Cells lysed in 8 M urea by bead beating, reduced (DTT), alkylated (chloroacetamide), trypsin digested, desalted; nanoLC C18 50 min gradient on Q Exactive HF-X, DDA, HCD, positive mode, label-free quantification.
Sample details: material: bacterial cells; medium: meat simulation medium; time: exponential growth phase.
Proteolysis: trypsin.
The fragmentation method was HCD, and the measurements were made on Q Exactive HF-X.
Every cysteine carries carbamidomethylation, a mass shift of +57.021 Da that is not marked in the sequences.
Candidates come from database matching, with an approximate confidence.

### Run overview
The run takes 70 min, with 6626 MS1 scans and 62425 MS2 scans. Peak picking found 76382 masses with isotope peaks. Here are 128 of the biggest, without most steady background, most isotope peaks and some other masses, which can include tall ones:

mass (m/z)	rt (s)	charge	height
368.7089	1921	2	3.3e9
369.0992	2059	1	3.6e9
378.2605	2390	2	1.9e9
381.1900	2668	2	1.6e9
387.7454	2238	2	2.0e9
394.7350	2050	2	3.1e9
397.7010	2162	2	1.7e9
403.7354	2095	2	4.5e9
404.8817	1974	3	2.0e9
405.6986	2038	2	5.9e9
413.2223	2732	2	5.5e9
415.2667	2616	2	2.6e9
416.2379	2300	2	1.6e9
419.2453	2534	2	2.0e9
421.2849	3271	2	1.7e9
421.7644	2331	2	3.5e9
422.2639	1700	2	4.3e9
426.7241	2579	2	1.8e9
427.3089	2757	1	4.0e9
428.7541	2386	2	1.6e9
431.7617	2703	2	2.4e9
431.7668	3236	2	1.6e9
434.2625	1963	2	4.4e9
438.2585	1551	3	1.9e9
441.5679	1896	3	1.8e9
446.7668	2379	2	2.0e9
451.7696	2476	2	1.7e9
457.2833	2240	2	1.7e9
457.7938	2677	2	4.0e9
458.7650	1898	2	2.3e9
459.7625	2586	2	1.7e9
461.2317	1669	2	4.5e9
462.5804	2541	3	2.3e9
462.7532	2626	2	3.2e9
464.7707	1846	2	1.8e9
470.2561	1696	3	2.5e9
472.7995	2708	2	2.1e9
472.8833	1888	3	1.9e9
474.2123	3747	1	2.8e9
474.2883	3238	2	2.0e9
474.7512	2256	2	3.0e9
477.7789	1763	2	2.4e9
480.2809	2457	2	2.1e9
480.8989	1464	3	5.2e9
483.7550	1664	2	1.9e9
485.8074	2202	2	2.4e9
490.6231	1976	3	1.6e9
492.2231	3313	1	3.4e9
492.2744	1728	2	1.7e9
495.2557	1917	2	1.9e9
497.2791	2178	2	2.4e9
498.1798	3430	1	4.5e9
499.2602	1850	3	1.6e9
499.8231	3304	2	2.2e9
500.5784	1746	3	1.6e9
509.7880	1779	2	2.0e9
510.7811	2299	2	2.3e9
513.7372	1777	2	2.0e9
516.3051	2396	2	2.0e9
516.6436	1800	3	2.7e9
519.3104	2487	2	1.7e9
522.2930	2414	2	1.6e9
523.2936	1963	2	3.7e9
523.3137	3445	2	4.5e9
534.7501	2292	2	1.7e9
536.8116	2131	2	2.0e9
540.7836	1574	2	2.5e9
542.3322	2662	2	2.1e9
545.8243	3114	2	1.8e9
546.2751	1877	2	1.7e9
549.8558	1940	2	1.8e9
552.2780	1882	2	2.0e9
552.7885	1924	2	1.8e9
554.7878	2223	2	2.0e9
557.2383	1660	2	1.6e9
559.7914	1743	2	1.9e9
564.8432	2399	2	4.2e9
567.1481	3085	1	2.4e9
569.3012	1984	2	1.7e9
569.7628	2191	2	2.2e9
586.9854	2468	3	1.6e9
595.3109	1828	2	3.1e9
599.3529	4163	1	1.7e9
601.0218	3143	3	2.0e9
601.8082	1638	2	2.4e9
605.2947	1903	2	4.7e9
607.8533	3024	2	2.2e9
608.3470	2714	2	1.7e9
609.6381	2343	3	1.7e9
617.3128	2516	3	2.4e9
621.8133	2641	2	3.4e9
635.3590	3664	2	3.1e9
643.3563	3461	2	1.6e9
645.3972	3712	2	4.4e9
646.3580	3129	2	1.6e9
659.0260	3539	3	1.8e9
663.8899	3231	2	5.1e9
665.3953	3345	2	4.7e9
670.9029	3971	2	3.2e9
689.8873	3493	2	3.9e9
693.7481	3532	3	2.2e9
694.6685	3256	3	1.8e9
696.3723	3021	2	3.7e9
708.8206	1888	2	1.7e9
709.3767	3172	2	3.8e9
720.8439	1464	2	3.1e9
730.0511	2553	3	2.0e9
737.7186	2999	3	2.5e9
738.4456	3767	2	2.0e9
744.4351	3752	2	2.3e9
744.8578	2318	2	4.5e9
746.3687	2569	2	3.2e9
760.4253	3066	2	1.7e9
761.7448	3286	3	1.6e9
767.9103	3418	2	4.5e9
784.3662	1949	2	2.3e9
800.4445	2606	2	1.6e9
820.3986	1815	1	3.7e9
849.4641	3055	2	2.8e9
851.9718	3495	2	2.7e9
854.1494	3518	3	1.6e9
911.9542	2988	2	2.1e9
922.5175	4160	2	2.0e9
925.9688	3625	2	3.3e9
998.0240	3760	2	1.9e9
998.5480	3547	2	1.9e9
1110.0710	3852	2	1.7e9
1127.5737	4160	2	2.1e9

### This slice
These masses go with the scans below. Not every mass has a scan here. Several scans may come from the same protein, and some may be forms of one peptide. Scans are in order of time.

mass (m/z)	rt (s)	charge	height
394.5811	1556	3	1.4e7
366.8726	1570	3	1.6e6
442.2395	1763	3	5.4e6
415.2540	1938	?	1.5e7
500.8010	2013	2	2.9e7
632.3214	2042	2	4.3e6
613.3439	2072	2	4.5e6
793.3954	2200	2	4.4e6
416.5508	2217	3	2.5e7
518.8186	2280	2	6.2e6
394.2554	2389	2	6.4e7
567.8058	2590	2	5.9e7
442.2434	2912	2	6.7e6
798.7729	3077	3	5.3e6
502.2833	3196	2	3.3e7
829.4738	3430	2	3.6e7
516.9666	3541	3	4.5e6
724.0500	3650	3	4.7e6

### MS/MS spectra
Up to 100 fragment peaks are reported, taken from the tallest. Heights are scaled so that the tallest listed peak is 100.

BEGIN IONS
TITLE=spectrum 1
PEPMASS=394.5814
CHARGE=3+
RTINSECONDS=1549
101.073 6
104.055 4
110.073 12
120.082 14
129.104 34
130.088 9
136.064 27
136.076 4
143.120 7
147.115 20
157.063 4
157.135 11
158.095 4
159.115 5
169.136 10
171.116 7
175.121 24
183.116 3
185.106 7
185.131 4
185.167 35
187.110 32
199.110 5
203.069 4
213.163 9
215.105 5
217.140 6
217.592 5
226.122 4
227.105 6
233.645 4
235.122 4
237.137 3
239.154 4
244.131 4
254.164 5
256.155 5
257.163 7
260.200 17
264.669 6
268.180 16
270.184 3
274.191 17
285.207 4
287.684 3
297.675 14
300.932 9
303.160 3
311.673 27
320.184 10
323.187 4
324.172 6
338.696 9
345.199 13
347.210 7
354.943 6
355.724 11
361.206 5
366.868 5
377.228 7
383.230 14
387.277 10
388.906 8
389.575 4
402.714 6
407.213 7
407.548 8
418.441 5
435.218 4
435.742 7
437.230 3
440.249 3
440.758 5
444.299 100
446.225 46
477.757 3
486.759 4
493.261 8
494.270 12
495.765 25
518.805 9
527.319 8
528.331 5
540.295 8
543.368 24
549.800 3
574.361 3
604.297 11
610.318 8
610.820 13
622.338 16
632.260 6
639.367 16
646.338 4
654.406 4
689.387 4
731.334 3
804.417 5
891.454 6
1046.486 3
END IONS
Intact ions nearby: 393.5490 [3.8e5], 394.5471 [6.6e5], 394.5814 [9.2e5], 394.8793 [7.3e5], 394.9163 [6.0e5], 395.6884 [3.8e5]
Likeliest peptide: KRPEQVGIVR
Reliability: 0.99
Runners-up: none in contention
Source protein: DNA topoisomerase 4 subunit A (parC, A0AAW9JUK9)
Matched peaks: y4 = 444.30, b5-NH3++ = 311.67, y5 = 543.37, y1 = 175.12, y2 = 274.19, b5-NH3 = 622.34, b5 = 639.37, b2-NH3 = 268.18, b5++ = 320.18, y3 = 387.28, y9-NH3++ = 518.81, y9++ = 527.32, parent-NH3+++ = 388.91, y2-NH3 = 257.16, imm. Q = 101.07, b4++ = 256.16, b6-NH3++ = 361.21, y8-NH3++ = 440.76, b2 = 285.21, y1-NH3 = 158.10, y6-NH3 = 654.41, int VGI = 270.18

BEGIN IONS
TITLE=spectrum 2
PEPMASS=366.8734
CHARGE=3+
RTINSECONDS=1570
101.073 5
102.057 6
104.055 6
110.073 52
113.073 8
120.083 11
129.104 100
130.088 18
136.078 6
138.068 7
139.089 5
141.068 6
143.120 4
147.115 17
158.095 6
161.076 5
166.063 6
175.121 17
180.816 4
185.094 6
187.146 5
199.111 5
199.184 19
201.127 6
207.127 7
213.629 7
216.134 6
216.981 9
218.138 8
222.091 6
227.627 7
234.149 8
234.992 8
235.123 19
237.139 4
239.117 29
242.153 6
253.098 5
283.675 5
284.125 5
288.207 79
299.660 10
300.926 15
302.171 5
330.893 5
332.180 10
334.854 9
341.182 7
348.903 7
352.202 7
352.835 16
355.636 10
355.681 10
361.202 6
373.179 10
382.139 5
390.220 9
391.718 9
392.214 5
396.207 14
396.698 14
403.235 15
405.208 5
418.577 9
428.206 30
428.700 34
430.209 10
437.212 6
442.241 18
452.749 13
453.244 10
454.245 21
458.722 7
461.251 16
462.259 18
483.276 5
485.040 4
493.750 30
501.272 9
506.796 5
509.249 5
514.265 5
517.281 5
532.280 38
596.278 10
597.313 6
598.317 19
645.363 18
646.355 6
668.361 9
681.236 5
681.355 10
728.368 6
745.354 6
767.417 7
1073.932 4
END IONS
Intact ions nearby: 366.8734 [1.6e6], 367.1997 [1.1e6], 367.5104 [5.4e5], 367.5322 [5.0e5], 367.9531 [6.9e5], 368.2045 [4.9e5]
Likeliest peptide: SKTHIEDLR
Reliability: 0.99
Runners-up: none in contention
Source protein: DNA topoisomerase 4 subunit A (parC, A0AAW9JUK9)
Matched peaks: y2 = 288.21, imm. H = 110.07, y4 = 532.28, b4 = 454.25, y5 = 645.36, y7++ = 442.24, y1 = 175.12, y3 = 403.24, y6++ = 391.72, int THI = 352.20, b4++ = 227.63, imm. E = 102.06, parent-NH3+++ = 361.20, b2 = 216.13, y1-NH3 = 158.10, y4-H2O = 514.27, b2-NH3 = 199.11

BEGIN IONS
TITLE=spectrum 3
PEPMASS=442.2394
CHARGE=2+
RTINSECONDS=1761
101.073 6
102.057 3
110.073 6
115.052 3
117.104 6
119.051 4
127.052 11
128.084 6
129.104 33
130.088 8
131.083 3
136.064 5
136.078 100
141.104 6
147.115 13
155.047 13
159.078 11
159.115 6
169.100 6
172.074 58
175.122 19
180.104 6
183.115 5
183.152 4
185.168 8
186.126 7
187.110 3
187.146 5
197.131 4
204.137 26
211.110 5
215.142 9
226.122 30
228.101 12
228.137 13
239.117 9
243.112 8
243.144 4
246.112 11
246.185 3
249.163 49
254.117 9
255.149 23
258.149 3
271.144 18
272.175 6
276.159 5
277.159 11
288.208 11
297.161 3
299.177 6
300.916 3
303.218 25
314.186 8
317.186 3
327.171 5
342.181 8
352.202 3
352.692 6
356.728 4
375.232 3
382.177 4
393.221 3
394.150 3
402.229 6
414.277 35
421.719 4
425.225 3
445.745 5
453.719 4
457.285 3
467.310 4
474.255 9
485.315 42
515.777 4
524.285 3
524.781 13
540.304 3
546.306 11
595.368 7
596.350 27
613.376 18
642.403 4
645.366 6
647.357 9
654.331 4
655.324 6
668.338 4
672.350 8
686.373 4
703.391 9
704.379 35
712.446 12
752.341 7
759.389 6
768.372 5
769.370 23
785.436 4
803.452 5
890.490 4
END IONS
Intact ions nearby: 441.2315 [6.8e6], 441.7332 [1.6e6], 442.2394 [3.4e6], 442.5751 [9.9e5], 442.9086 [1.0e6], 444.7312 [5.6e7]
Relative to scan 2, the neutral mass is about 215.13 Da lighter. Shared peaks include that scan's y1, y2 and y5. Shifted by that mass: that scan's b4 to 239.12 (b2 here).
Likeliest peptide: THIEDLR
Reliability: 0.85
Runners-up: none in contention
Source protein: DNA topoisomerase 4 subunit A (parC, A0AAW9JUK9)
Matched peaks: y1 = 175.12, y2 = 288.21, b2 = 239.12, y5 = 645.37, imm. H = 110.07, imm. E = 102.06, b3 = 352.20

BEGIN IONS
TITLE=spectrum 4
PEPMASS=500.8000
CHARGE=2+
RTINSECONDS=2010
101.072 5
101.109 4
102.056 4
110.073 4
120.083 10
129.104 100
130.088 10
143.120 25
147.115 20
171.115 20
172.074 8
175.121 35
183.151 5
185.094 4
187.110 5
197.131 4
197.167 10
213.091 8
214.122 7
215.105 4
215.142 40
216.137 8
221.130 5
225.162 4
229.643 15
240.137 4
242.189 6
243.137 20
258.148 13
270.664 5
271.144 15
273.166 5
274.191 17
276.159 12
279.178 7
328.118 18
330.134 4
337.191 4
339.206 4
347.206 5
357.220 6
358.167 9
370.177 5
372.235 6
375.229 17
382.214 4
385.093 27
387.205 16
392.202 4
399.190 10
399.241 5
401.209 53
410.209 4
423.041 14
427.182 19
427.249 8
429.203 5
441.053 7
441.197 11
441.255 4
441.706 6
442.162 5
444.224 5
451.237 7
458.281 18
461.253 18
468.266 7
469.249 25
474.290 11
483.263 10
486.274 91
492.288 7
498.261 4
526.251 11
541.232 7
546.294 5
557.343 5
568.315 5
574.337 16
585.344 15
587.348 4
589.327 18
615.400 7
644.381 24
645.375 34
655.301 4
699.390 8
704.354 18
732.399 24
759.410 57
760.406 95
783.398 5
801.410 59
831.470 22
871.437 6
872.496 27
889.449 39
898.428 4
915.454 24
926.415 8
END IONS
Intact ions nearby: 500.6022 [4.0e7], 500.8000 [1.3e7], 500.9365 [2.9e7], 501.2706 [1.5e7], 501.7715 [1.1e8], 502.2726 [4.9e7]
Likeliest peptide: KIDGIAEVR
Reliability: 0.90
Runners-up: none in contention
Source protein: DNA topoisomerase 4 subunit A (parC, A0AAW9JUK9)
Matched peaks: y7 = 759.41, y1 = 175.12, y8 = 872.50, y6 = 644.38, y2 = 274.19, parent-NH3++ = 492.29, b3 = 357.22, b2 = 242.19, b3-H2O = 339.21, a1 = 101.11, b2-NH3 = 225.16, imm. E = 102.06
Apparently also in the isolation window: IEDALNATR, charge 2, m/z 501.77; its peaks: b2 = 243.14, y3 = 347.21, b3 = 358.17, b4 = 429.20, y4 = 461.25, y5 = 574.34, y6 = 645.38, y7 = 760.41, y8 = 889.45

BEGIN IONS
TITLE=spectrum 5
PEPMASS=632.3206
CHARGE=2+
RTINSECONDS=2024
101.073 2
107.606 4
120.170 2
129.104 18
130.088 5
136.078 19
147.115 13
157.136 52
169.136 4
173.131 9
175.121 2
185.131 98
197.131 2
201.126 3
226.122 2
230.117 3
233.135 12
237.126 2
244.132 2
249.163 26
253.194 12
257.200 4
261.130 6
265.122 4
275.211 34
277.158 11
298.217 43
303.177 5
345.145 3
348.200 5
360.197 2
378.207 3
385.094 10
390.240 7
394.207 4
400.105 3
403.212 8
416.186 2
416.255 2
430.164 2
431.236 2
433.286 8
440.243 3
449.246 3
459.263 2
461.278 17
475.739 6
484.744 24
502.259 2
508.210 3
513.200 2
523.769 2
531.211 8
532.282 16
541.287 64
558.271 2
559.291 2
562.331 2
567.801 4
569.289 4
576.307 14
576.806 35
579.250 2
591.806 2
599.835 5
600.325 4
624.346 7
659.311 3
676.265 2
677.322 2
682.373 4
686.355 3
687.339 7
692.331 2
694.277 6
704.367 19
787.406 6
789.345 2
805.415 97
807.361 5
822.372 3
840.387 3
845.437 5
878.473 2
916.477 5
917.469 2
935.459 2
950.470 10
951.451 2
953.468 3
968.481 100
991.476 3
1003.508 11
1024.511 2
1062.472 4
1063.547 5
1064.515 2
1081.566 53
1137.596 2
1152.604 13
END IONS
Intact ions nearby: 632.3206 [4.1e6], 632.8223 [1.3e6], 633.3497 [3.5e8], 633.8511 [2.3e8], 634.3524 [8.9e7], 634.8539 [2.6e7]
Likeliest peptide: M(ox)LSAYIEHQR
Reliability: 0.90
Runners-up: none in contention
Source protein: DNA topoisomerase 4 subunit A (parC, A0AAW9JUK9)
Matched peaks: imm. Y = 136.08, a2 = 233.14, y8 = 1003.51, b2 = 261.13, y7 = 916.48, y6 = 845.44, y5 = 682.37, y4 = 569.29, parent-CH4SO++ = 600.33, y3 = 440.24, y1 = 175.12, b2-CH4SO = 197.13, y8++ = 502.26, imm. Q = 101.07

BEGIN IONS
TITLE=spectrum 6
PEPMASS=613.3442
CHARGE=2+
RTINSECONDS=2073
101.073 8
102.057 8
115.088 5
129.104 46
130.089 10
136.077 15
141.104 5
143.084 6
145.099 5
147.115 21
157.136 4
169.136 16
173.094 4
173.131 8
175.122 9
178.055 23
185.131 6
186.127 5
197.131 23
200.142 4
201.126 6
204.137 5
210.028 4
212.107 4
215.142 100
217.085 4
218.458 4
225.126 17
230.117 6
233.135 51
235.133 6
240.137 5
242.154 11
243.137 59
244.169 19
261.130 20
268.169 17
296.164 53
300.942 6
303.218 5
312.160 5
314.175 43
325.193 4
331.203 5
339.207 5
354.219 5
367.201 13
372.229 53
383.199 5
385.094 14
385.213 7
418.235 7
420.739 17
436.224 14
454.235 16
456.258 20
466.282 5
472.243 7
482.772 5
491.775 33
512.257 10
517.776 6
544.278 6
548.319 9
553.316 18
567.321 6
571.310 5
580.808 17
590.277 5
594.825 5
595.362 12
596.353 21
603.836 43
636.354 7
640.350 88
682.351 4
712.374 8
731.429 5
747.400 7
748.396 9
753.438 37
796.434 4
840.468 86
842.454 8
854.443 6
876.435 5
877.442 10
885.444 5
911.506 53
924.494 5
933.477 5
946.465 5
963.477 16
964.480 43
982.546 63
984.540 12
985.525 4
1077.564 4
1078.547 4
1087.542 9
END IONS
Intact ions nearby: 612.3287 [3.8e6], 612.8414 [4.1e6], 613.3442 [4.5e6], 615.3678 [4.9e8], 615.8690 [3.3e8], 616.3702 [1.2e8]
Likeliest peptide: ELAASISSYRK at M+1
Reliability: 0.99
Runners-up: none in contention
Source protein: DNA topoisomerase 4 subunit A (parC, A0AAW9JUK9)
Matched peaks: a2 = 215.14, y5 = 640.35, y7 = 840.47, y9 = 982.55, b2 = 243.14, y8 = 911.51, b3-H2O = 296.16, y1-H2O = 129.10, b3 = 314.18, parent-H2O++ = 603.84, y6 = 753.44, y9++ = 491.78, y1 = 147.12, y8++ = 456.26, y4 = 553.32, b2-H2O = 225.13, y7++ = 420.74, b5-H2O = 454.24, imm. Y = 136.08, b4-H2O = 367.20, y1-NH3 = 130.09, y10++ = 548.32, int SI-CO = 173.13, a1 = 102.06, b4 = 385.21, b5 = 472.24, int SI = 201.13, int AAS = 230.12, int AA = 143.08, int LA = 185.13, b6-H2O = 567.32, int AA-CO = 115.09, y9-H2O++ = 482.77, y3 = 466.28, y2 = 303.22, int AAS-H2O = 212.11, int LA-CO = 157.14

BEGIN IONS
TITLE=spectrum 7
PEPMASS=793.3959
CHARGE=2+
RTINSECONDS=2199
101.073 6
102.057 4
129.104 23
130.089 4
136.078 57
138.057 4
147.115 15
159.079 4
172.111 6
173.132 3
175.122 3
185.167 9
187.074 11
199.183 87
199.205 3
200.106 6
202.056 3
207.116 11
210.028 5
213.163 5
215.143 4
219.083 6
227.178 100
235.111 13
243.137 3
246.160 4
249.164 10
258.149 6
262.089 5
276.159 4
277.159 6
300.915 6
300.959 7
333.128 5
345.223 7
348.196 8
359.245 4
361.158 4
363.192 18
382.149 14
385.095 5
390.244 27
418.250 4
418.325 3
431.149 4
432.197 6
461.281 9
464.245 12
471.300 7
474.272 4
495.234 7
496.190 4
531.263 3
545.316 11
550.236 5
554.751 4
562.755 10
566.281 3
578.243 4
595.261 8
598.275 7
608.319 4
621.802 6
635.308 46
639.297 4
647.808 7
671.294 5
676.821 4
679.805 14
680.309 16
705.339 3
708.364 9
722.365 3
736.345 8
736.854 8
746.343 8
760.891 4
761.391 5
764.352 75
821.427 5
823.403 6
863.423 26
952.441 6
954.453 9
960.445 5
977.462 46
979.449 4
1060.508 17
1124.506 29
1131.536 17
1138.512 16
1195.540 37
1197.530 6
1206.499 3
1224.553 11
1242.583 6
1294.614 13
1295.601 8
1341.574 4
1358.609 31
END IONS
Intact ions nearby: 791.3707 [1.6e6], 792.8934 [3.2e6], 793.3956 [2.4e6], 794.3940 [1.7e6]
Likeliest peptide: ILYAM(ox)NVEGNTSEK at M+1
Reliability: 0.99
Runners-up: none in contention
Source protein: DNA topoisomerase 4 subunit A (parC, A0AAW9JUK9)
Matched peaks: b2 = 227.18, a2 = 199.18, y7 = 764.35, imm. Y = 136.08, y6 = 635.31, y9 = 977.46, y11 = 1195.54, y12 = 1358.61, y10 = 1124.51, b3 = 390.24, y8 = 863.42, y1-H2O = 129.10, y3 = 363.19, y10-CH4SO = 1060.51, y11-CH4SO = 1131.54, y12++ M+1 = 680.31, y1 = 147.12, int YAM(ox) = 382.15, y12++ = 679.81, y12-CH4SO = 1294.61, int YA = 235.11, y4 = 464.25, int EG = 187.07, int YA-CO = 207.12, int LY-CO = 249.16, y10++ = 562.76, b4 = 461.28, y7-H2O = 746.34, int LYA = 348.20, y13++ M+1 = 736.85, y13++ = 736.35, y12-CH4SO++ = 647.81, int LYAM(ox) = 495.23, y11++ = 598.28, int AM(ox)NV = 432.20, int LY = 277.16, int AM(ox) = 219.08, y2-H2O = 258.15, y12-NH3++ = 671.29, y9-NH3 = 960.45, int AM(ox)N = 333.13, int M(ox)N = 262.09, b7 = 821.43, parent-CH4SO++ M+1 = 761.39, b5 = 608.32, y1-NH3 = 130.09, int M(ox)NV = 361.16, y12-NH3 = 1341.57, y2 = 276.16, int EG-CO = 159.08, int YAM(ox)N = 496.19, parent-CH4SO++ = 760.89, imm. E = 102.06, b6-NH3 = 705.34, b6 = 722.37

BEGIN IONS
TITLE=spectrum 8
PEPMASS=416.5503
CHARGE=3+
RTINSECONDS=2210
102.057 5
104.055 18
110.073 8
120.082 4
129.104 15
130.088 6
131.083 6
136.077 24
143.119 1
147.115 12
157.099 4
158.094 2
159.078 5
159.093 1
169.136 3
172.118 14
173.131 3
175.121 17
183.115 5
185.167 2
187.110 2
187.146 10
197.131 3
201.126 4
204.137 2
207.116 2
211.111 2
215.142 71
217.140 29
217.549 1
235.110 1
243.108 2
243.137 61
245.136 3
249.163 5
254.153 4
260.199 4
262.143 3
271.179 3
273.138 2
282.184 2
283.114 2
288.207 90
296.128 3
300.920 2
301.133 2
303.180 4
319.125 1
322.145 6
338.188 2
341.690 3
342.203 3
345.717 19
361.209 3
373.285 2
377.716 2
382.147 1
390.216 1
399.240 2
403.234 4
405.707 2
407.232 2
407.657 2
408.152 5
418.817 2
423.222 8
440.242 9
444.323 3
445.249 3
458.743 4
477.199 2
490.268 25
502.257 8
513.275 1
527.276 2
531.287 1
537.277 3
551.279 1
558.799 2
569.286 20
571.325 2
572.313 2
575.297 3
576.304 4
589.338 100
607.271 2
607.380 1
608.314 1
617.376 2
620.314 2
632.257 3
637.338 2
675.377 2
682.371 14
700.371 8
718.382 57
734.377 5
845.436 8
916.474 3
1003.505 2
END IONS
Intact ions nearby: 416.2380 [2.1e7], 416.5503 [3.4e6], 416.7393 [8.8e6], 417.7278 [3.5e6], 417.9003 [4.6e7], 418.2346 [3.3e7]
Relative to scan 5, this peptide measures about 16.00 Da lighter. Recurring here: scan 5's y1, y3, y4, y5, y6, y7, y8 and y8++. Shifted by that mass: that scan's b2 to 245.14.
Likeliest peptide: MLSAYIEHQR
Reliability: 0.99
Runners-up: none in contention
Source protein: DNA topoisomerase 4 subunit A (parC, A0AAW9JUK9)
Matched peaks: a2 = 217.14, imm. Y = 136.08, y4 = 569.29, imm. M = 104.06, y1 = 175.12, y5 = 682.37, y3 = 440.24, y6 = 845.44, imm. H = 110.07, y6++ = 423.22, y8++ = 502.26, int SAY = 322.15, imm. E = 102.06, y7++ = 458.74, y2 = 303.18, y5++ = 341.69, b2 = 245.14, y7 = 916.47, y8 = 1003.51, y1-NH3 = 158.09, y9++ = 558.80, y4-H2O = 551.28
Apparently also in the isolation window: IEVSDIR, charge 2, m/z 416.24; its peaks: b2 = 243.14, y2 = 288.21, y3 = 403.23, y4 = 490.27, y5 = 589.34, y6 = 718.38

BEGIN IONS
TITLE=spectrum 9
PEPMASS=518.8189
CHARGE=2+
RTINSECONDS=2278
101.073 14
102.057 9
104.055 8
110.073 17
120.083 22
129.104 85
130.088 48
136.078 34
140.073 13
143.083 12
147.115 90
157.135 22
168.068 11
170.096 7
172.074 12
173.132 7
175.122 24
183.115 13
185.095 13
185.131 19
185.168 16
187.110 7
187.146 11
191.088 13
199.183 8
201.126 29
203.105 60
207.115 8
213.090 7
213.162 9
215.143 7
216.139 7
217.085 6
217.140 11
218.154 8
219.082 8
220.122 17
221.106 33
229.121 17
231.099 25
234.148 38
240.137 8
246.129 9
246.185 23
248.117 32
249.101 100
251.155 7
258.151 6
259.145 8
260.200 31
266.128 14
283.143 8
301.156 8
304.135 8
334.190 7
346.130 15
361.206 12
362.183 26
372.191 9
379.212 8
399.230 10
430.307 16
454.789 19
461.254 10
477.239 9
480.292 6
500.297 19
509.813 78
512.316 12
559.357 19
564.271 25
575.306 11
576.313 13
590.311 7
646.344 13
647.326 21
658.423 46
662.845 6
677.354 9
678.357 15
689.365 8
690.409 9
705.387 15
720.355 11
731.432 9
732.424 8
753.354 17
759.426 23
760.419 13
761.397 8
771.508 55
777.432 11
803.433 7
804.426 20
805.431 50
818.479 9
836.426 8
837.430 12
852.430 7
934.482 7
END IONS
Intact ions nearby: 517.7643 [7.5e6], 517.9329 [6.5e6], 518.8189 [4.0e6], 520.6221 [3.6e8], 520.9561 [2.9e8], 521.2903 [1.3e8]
Likeliest peptide: QHIVEGLIK
Reliability: 0.99
Runners-up: none in contention
Source protein: DNA topoisomerase 4 subunit A (parC, A0AAW9JUK9)
Matched peaks: b2-NH3 = 249.10, y1 = 147.12, y1-H2O = 129.10, parent-H2O++ = 509.81, y7 = 771.51, y1-NH3 = 130.09, y6 = 658.42, b2-H2O = 248.12, y2 = 260.20, b3-NH3 = 362.18, b7-H2O = 759.43, b6-NH3 = 647.33, y5 = 559.36, y8++ = 454.79, imm. H = 110.07, y4 = 430.31, a1 = 101.07, b2 = 266.13, b6-H2O = 646.34, b3-H2O = 361.21, b7 = 777.43, b4-NH3 = 461.25, int IVEG = 399.23, imm. E = 102.06, b3 = 379.21

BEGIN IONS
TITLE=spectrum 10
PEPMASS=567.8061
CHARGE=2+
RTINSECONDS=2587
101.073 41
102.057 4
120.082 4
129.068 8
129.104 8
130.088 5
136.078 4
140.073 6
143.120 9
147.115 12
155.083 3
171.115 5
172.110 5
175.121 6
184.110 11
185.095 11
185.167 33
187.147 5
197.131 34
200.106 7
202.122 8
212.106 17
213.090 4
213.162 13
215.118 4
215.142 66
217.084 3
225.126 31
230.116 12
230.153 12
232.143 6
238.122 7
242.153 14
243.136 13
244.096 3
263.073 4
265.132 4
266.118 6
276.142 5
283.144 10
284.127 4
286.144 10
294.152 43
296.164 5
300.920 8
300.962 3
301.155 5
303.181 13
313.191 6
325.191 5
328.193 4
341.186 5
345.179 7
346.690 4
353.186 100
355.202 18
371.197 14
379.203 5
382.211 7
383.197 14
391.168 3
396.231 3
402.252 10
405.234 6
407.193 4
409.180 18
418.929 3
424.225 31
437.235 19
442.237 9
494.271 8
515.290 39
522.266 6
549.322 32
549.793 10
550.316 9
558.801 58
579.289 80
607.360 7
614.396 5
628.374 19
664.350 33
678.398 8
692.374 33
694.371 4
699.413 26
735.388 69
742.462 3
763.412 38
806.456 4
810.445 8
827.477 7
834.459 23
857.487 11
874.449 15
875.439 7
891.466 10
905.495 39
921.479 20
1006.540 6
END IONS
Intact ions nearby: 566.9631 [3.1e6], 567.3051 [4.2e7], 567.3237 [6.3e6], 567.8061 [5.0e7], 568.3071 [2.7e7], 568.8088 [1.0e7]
Likeliest peptide: QTAVADFVAGR
Reliability: 0.99
Runners-up: none in contention
Source protein: DNA topoisomerase 4 subunit A (parC, A0AAW9JUK9)
Matched peaks: y7 = 735.39, parent-H2O++ = 558.80, a1 = 101.07, y9 = 905.50, y6 = 664.35, y5 = 549.32, y8 = 834.46, b2-H2O = 212.11, int AVA = 242.15, b4-NH3 = 383.20, y3 = 303.18, b2 = 230.12, b3-H2O = 283.14, y4 = 402.25, int VAD = 286.14, a2 = 202.12, b4-H2O = 382.21, y10 = 1006.54, y1 = 175.12, y2 = 232.14, b3 = 301.16, b3-NH3 = 284.13, b2-NH3 = 213.09, y2-NH3 = 215.12, imm. F = 120.08
Apparently also in the isolation window: VLDQALSLM(ox)K, charge 2, m/z 567.32; its peaks: y1 = 147.12, b2 = 213.16, y2 = 294.15, b3 = 328.19, y4 = 494.27, y5 = 607.36, y6 = 678.40, y7 = 806.46, y8 = 921.48

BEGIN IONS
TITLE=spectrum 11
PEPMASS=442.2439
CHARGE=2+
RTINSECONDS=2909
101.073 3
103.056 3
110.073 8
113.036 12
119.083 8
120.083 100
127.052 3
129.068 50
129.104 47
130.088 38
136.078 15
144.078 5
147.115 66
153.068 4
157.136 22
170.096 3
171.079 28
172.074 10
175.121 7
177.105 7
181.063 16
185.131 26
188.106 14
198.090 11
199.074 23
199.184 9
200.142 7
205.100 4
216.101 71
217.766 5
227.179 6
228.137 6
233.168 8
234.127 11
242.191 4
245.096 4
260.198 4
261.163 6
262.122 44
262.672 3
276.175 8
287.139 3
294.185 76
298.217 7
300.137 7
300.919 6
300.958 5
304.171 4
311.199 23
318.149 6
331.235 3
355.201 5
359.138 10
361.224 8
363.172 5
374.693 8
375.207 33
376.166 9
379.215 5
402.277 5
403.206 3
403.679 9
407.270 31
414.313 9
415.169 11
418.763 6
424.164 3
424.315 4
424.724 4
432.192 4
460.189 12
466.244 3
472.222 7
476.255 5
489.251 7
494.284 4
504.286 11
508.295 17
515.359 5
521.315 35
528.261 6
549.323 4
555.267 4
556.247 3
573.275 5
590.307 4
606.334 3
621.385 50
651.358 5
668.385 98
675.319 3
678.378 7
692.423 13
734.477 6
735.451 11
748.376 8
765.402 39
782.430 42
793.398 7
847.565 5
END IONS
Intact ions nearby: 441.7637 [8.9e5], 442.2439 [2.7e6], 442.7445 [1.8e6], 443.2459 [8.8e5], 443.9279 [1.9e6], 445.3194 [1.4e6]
Likeliest peptide: TNFNLFK
Reliability: 0.99
Runners-up: none in contention
Source protein: DNA topoisomerase 4 subunit A (parC, A0AAW9JUK9)
Matched peaks: imm. F = 120.08, y5 = 668.39, y2 = 294.19, b2 = 216.10, y1 = 147.12, y1-H2O = 129.10, int NF = 262.12, y6 = 782.43, y6-NH3 = 765.40, y1-NH3 = 130.09, y4 = 521.32, int FNL = 375.21, y3 = 407.27, b2-NH3 = 199.07, a2 = 188.11, b4-NH3 = 460.19, b2-H2O = 198.09, y4-NH3 = 504.29, int NF-CO = 234.13, int NFN = 376.17, y2-H2O = 276.18, int NFNL = 489.25, int NL-CO = 200.14, int NL = 228.14, y4++ = 261.16, b3 = 363.17, y5-NH3 = 651.36, b5-NH3 = 573.28, b5 = 590.31

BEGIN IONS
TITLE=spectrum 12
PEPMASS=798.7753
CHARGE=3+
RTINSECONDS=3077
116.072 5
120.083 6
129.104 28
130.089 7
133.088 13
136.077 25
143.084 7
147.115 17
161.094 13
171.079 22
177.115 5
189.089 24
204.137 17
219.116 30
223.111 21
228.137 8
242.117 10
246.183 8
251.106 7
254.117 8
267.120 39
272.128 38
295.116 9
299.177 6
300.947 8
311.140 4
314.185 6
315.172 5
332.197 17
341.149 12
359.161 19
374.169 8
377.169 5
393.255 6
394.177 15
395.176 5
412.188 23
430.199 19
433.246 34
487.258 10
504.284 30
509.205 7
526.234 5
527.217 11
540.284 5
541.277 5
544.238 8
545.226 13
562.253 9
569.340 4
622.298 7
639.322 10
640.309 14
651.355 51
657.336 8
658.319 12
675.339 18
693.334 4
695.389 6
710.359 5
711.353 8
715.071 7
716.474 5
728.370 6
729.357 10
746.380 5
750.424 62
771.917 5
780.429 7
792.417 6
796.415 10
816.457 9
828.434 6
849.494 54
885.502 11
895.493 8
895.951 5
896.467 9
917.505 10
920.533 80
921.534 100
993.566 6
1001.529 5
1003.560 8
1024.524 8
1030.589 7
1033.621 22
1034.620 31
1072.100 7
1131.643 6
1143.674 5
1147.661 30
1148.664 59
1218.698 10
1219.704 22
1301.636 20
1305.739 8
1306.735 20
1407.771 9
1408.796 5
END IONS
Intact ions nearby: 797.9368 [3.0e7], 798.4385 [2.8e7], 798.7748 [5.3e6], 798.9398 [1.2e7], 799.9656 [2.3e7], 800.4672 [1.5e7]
Likeliest peptide: SYSASKPEEIGLKDGDLPIFVK at M+1
Reliability: 0.75
Runners-up: none in contention
Source protein: DNA topoisomerase 4 subunit A (parC, A0AAW9JUK9), if the peptide is right
Matched peaks: y1-H2O = 129.10, imm. Y = 136.08, a2 = 223.11, y1 = 147.12, y16++ = 885.50, y9 = 1003.56, y2 = 246.18, b2 = 251.11, y20+++ = 715.07, y20++ = 1072.10, y1-NH3 = 130.09, imm. F = 120.08, parent-H2O+++ = 792.42, y3 = 393.26, y10 = 1131.64, y6 = 716.47, b17++ = 895.95

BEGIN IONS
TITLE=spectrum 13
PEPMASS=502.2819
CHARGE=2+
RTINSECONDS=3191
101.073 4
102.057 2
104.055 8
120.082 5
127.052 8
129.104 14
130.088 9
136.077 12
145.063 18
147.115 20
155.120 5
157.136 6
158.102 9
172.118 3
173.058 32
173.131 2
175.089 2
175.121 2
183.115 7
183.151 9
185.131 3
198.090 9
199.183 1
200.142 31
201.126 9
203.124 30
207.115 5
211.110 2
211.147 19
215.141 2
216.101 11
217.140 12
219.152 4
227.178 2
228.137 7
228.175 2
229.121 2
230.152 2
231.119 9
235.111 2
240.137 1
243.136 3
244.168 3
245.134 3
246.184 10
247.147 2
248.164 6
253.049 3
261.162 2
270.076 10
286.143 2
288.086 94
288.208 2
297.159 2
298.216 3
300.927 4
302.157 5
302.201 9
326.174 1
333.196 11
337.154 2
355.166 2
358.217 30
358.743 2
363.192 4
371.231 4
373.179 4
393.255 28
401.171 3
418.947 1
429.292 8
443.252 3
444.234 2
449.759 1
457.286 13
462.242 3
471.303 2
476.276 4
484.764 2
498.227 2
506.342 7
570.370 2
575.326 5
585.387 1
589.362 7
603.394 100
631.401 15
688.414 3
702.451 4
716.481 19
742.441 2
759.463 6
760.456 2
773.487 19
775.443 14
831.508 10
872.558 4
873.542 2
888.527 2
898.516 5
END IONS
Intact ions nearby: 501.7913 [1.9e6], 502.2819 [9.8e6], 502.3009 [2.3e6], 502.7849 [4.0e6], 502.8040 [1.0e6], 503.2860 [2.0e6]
Likeliest peptide: DGDLPIFVK
Reliability: 0.99
Runners-up: none in contention
Source protein: DNA topoisomerase 4 subunit A (parC, A0AAW9JUK9)
Matched peaks: y5 = 603.39, b3 = 288.09, b2 = 173.06, int PIF = 358.22, y3 = 393.26, y1 = 147.12, int LP = 211.15, y6 = 716.48, a2 = 145.06, y1-H2O = 129.10, int PIFV = 457.29, y2 = 246.18, y7 = 831.51, b3-H2O = 270.08, int DL-CO = 201.13, y1-NH3 = 130.09, y5++ = 302.20, int LP-CO = 183.15, y4 = 506.34, imm. F = 120.08, int FV-CO = 219.15, a4 = 373.18, b4 = 401.17, y6++ = 358.74, int DL = 229.12, int LPIF = 471.30, b5 = 498.23, y8 = 888.53, int IF = 261.16, int FV = 247.15, int GDL = 286.14, y2-H2O = 228.18, int DLP = 326.17
Apparently also in the isolation window: MVAILLDTK, charge 2, m/z 502.30; its peaks: b2 = 231.12, y2 = 248.16, b3 = 302.16, y3 = 363.19, y4 = 476.28, y5 = 589.36, y6 = 702.45, y7 = 773.49, y8 = 872.56

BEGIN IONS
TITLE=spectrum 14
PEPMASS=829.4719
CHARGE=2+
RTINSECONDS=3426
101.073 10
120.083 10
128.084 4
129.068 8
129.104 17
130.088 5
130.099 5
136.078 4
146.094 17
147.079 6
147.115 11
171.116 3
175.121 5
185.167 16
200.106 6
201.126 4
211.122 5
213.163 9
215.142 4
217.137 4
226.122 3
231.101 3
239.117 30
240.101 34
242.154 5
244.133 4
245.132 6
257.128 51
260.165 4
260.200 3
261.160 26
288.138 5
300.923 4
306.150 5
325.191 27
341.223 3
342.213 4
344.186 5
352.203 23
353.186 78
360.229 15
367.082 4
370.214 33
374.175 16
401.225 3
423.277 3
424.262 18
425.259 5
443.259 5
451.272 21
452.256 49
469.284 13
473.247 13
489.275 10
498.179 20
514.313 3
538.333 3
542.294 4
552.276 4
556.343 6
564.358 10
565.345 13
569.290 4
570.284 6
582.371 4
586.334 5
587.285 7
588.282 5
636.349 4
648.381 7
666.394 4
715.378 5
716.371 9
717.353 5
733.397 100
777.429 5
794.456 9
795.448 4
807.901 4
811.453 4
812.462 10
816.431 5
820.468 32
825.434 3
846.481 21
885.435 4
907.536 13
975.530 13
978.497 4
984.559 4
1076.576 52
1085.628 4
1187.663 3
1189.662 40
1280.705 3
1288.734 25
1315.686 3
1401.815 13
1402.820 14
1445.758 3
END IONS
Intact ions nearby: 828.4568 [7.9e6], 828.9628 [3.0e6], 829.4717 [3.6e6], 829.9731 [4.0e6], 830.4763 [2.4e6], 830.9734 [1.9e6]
Likeliest peptide: QQIVITEIPFEVNK
Reliability: 0.99
Runners-up: none in contention
Source protein: DNA topoisomerase 4 subunit A (parC, A0AAW9JUK9)
Matched peaks: y6 = 733.40, b3-NH3 = 353.19, y9 = 1076.58, b2 = 257.13, b4-NH3 = 452.26, y10 = 1189.66, b2-NH3 = 240.10, b3 = 370.21, parent-H2O++ = 820.47, b2-H2O = 239.12, y2 = 261.16, y11 = 1288.73, b3-H2O = 352.20, b4-H2O = 451.27, y7 = 846.48, y1-H2O = 129.10, int PFE = 374.18, int IV-CO = 185.17, y3 = 360.23, y12 M+1 = 1402.82, b8-H2O = 907.54, b4 = 469.28, y8 = 975.53, int PFEV = 473.25, y12 = 1401.82, b5-NH3 = 565.35, y1 = 147.12, b5-H2O = 564.36, a1 = 101.07, b7 = 812.46, imm. F = 120.08, y4 = 489.28, int IV = 213.16, b7-H2O = 794.46, y6-NH3 = 716.37, int PF = 245.13, int ITE = 344.19, y1-NH3 = 130.09, y10-H2O++ = 586.33, int QI = 242.15, int VITE = 443.26, int IT = 215.14, b6-NH3 = 666.39, y2-NH3 = 244.13, int PF-CO = 217.14, y5 = 636.35, b5 = 582.37, int QIV = 341.22, int TE = 231.10, b11-H2O = 1280.71

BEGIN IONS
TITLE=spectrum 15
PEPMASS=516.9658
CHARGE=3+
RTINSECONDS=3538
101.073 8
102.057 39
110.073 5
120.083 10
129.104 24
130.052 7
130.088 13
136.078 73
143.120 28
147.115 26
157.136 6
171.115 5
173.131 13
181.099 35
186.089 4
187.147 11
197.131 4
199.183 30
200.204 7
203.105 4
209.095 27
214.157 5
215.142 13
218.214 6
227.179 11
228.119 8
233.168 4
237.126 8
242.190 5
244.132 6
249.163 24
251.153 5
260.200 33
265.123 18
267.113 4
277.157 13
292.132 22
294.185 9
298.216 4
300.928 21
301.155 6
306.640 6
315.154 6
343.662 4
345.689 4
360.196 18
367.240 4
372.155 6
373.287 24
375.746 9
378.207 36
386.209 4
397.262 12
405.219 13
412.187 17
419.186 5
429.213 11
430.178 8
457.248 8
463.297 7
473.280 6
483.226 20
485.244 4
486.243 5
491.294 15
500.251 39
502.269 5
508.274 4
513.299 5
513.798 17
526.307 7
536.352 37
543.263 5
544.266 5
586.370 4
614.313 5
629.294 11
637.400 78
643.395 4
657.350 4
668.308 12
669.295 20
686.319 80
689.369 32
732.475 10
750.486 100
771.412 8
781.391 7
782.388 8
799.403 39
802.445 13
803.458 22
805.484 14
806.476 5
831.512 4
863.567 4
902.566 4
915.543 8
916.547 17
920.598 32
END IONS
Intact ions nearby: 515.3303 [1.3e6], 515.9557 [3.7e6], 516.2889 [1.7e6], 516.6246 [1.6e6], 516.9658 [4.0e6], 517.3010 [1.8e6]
Likeliest peptide: KDANAEGILTYLLK
Reliability: 0.99
Runners-up: none in contention
Source protein: DNA topoisomerase 4 subunit A (parC, A0AAW9JUK9)
Matched peaks: y6 = 750.49, b7 = 686.32, y5 = 637.40, imm. Y = 136.08, imm. E = 102.06, b5 = 500.25, b8 = 799.40, y4 = 536.35, int LTY = 378.21, y2 = 260.20, y8 = 920.60, int IL-CO = 199.18, int GI-CO = 143.12, y1 = 147.12, y1-H2O = 129.10, int YL-CO = 249.16, y3 = 373.29, b7-NH3 = 669.30, b5-NH3 = 483.23, int TY = 265.12, int LTY-H2O = 360.20, b4-NH3 = 412.19, int ILTY = 491.29, int YL = 277.16, int LT = 215.14, y1-NH3 = 130.09, b7-H2O = 668.31, b6 = 629.29, b4 = 429.21, y3++ = 187.15, int IL = 227.18, y6-H2O = 732.48, y6++ = 375.75, int TY-CO = 237.13, b8-NH3 = 782.39, a8 = 771.41, b8-H2O = 781.39, b2 = 244.13, int DANA = 372.16, b6++ = 315.15, b6-NH3++ = 306.64, int GI = 171.12, y2-H2O = 242.19, y7 = 863.57, int AN = 186.09, int LT-H2O = 197.13, b7++ = 343.66
Apparently also in the isolation window: EPLYQLIYEHLK, charge 3, m/z 515.96; its peaks: y3 = 397.26, y4 = 526.31, y5 = 689.37, y7 = 915.54

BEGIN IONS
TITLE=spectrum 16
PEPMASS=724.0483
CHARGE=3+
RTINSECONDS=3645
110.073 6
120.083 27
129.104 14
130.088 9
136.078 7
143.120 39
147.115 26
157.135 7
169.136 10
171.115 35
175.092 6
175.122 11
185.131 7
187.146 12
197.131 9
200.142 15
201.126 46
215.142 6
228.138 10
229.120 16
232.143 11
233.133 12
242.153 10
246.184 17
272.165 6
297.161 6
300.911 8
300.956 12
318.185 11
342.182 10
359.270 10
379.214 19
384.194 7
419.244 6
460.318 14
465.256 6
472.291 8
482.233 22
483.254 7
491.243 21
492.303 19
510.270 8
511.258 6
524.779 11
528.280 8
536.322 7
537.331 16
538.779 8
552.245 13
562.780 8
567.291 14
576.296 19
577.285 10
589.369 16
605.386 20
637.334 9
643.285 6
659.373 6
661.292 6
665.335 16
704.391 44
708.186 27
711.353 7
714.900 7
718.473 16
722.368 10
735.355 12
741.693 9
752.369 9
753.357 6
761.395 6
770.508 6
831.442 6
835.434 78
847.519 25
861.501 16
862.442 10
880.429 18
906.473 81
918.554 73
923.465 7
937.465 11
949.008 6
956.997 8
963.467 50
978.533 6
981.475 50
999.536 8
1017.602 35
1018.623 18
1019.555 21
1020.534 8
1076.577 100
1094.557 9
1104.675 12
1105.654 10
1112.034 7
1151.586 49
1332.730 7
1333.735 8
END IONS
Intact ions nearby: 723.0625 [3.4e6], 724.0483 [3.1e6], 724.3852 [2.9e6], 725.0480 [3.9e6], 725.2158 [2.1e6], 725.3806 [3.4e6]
Likeliest peptide: DIGEHISQTIGLAMDETIVK
Reliability: 0.99
Runners-up: none in contention
Source protein: DNA topoisomerase 4 subunit A (parC, A0AAW9JUK9)
Matched peaks: y10 = 1076.58, y8 = 906.47, y7 = 835.43, b9 = 981.48, b9-H2O = 963.47, b11 = 1151.59, a2 = 201.13, y6 = 704.39, y1 = 147.12, b9-H2O++ = 482.23, b9++ = 491.24, y9 = 1019.56, b11++ = 576.30, b8 = 880.43, y2 = 246.18, y5 = 589.37, b6 = 665.34, b2 = 229.12, y4 = 460.32, b11-H2O++ = 567.29, y1-H2O = 129.10, b5 = 552.25, int TI-CO = 187.15, y3 = 359.27, int GLA = 242.15, y1-NH3 = 130.09, a6 = 637.33, b10 = 1094.56, int TI-H2O = 197.13, b7 = 752.37, b10-H2O++ = 538.78, int LA-CO = 157.14, int LA = 185.13, int TIG = 272.17, int TI = 215.14, imm. H = 110.07
Apparently also in the isolation window: IGGNSVAEIIIFGR, charge 2, m/z 723.42; its peaks: b2 = 171.12, y1 = 175.12, b3 = 228.14, y2 = 232.14, b4 = 342.18, y3 = 379.21, b6 = 528.28, y5 = 605.39, y6 = 718.47, y7 = 847.52, y8 = 918.55

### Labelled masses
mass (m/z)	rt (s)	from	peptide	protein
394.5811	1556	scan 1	KRPEQVGIVR	parC
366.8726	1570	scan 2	SKTHIEDLR	parC
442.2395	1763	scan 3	THIEDLR	parC
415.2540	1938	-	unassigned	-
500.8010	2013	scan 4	KIDGIAEVR	parC
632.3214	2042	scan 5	M(ox)LSAYIEHQR	parC
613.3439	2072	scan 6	ELAASISSYRK at M+1	parC
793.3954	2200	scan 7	ILYAM(ox)NVEGNTSEK at M+1	parC
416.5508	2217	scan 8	MLSAYIEHQR	parC
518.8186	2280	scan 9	QHIVEGLIK	parC
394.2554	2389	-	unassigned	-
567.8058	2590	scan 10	QTAVADFVAGR	parC
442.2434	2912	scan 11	TNFNLFK	parC
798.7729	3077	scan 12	SYSASKPEEIGLKDGDLPIFVK at M+1 (uncertain)	parC, if the peptide is right
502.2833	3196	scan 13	DGDLPIFVK	parC
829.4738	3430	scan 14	QQIVITEIPFEVNK	parC
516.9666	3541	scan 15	KDANAEGILTYLLK	parC
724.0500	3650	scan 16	DIGEHISQTIGLAMDETIVK	parC

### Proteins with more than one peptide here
- Scans 1, 2, 3, 4, 5, 6, 7, 8, 9, 10, 11, 13, 14, 15 and 16: 14 peptides of DNA topoisomerase 4 subunit A (parC, A0AAW9JUK9). These scans cover residues 47-60, 243-251, 255-268, 283-291, 307-320, 338-357, 364-370, 375-383, 444-454, 535-543, 575-594 and 618-628 of its 823 residues. Scan 12 may belong here too.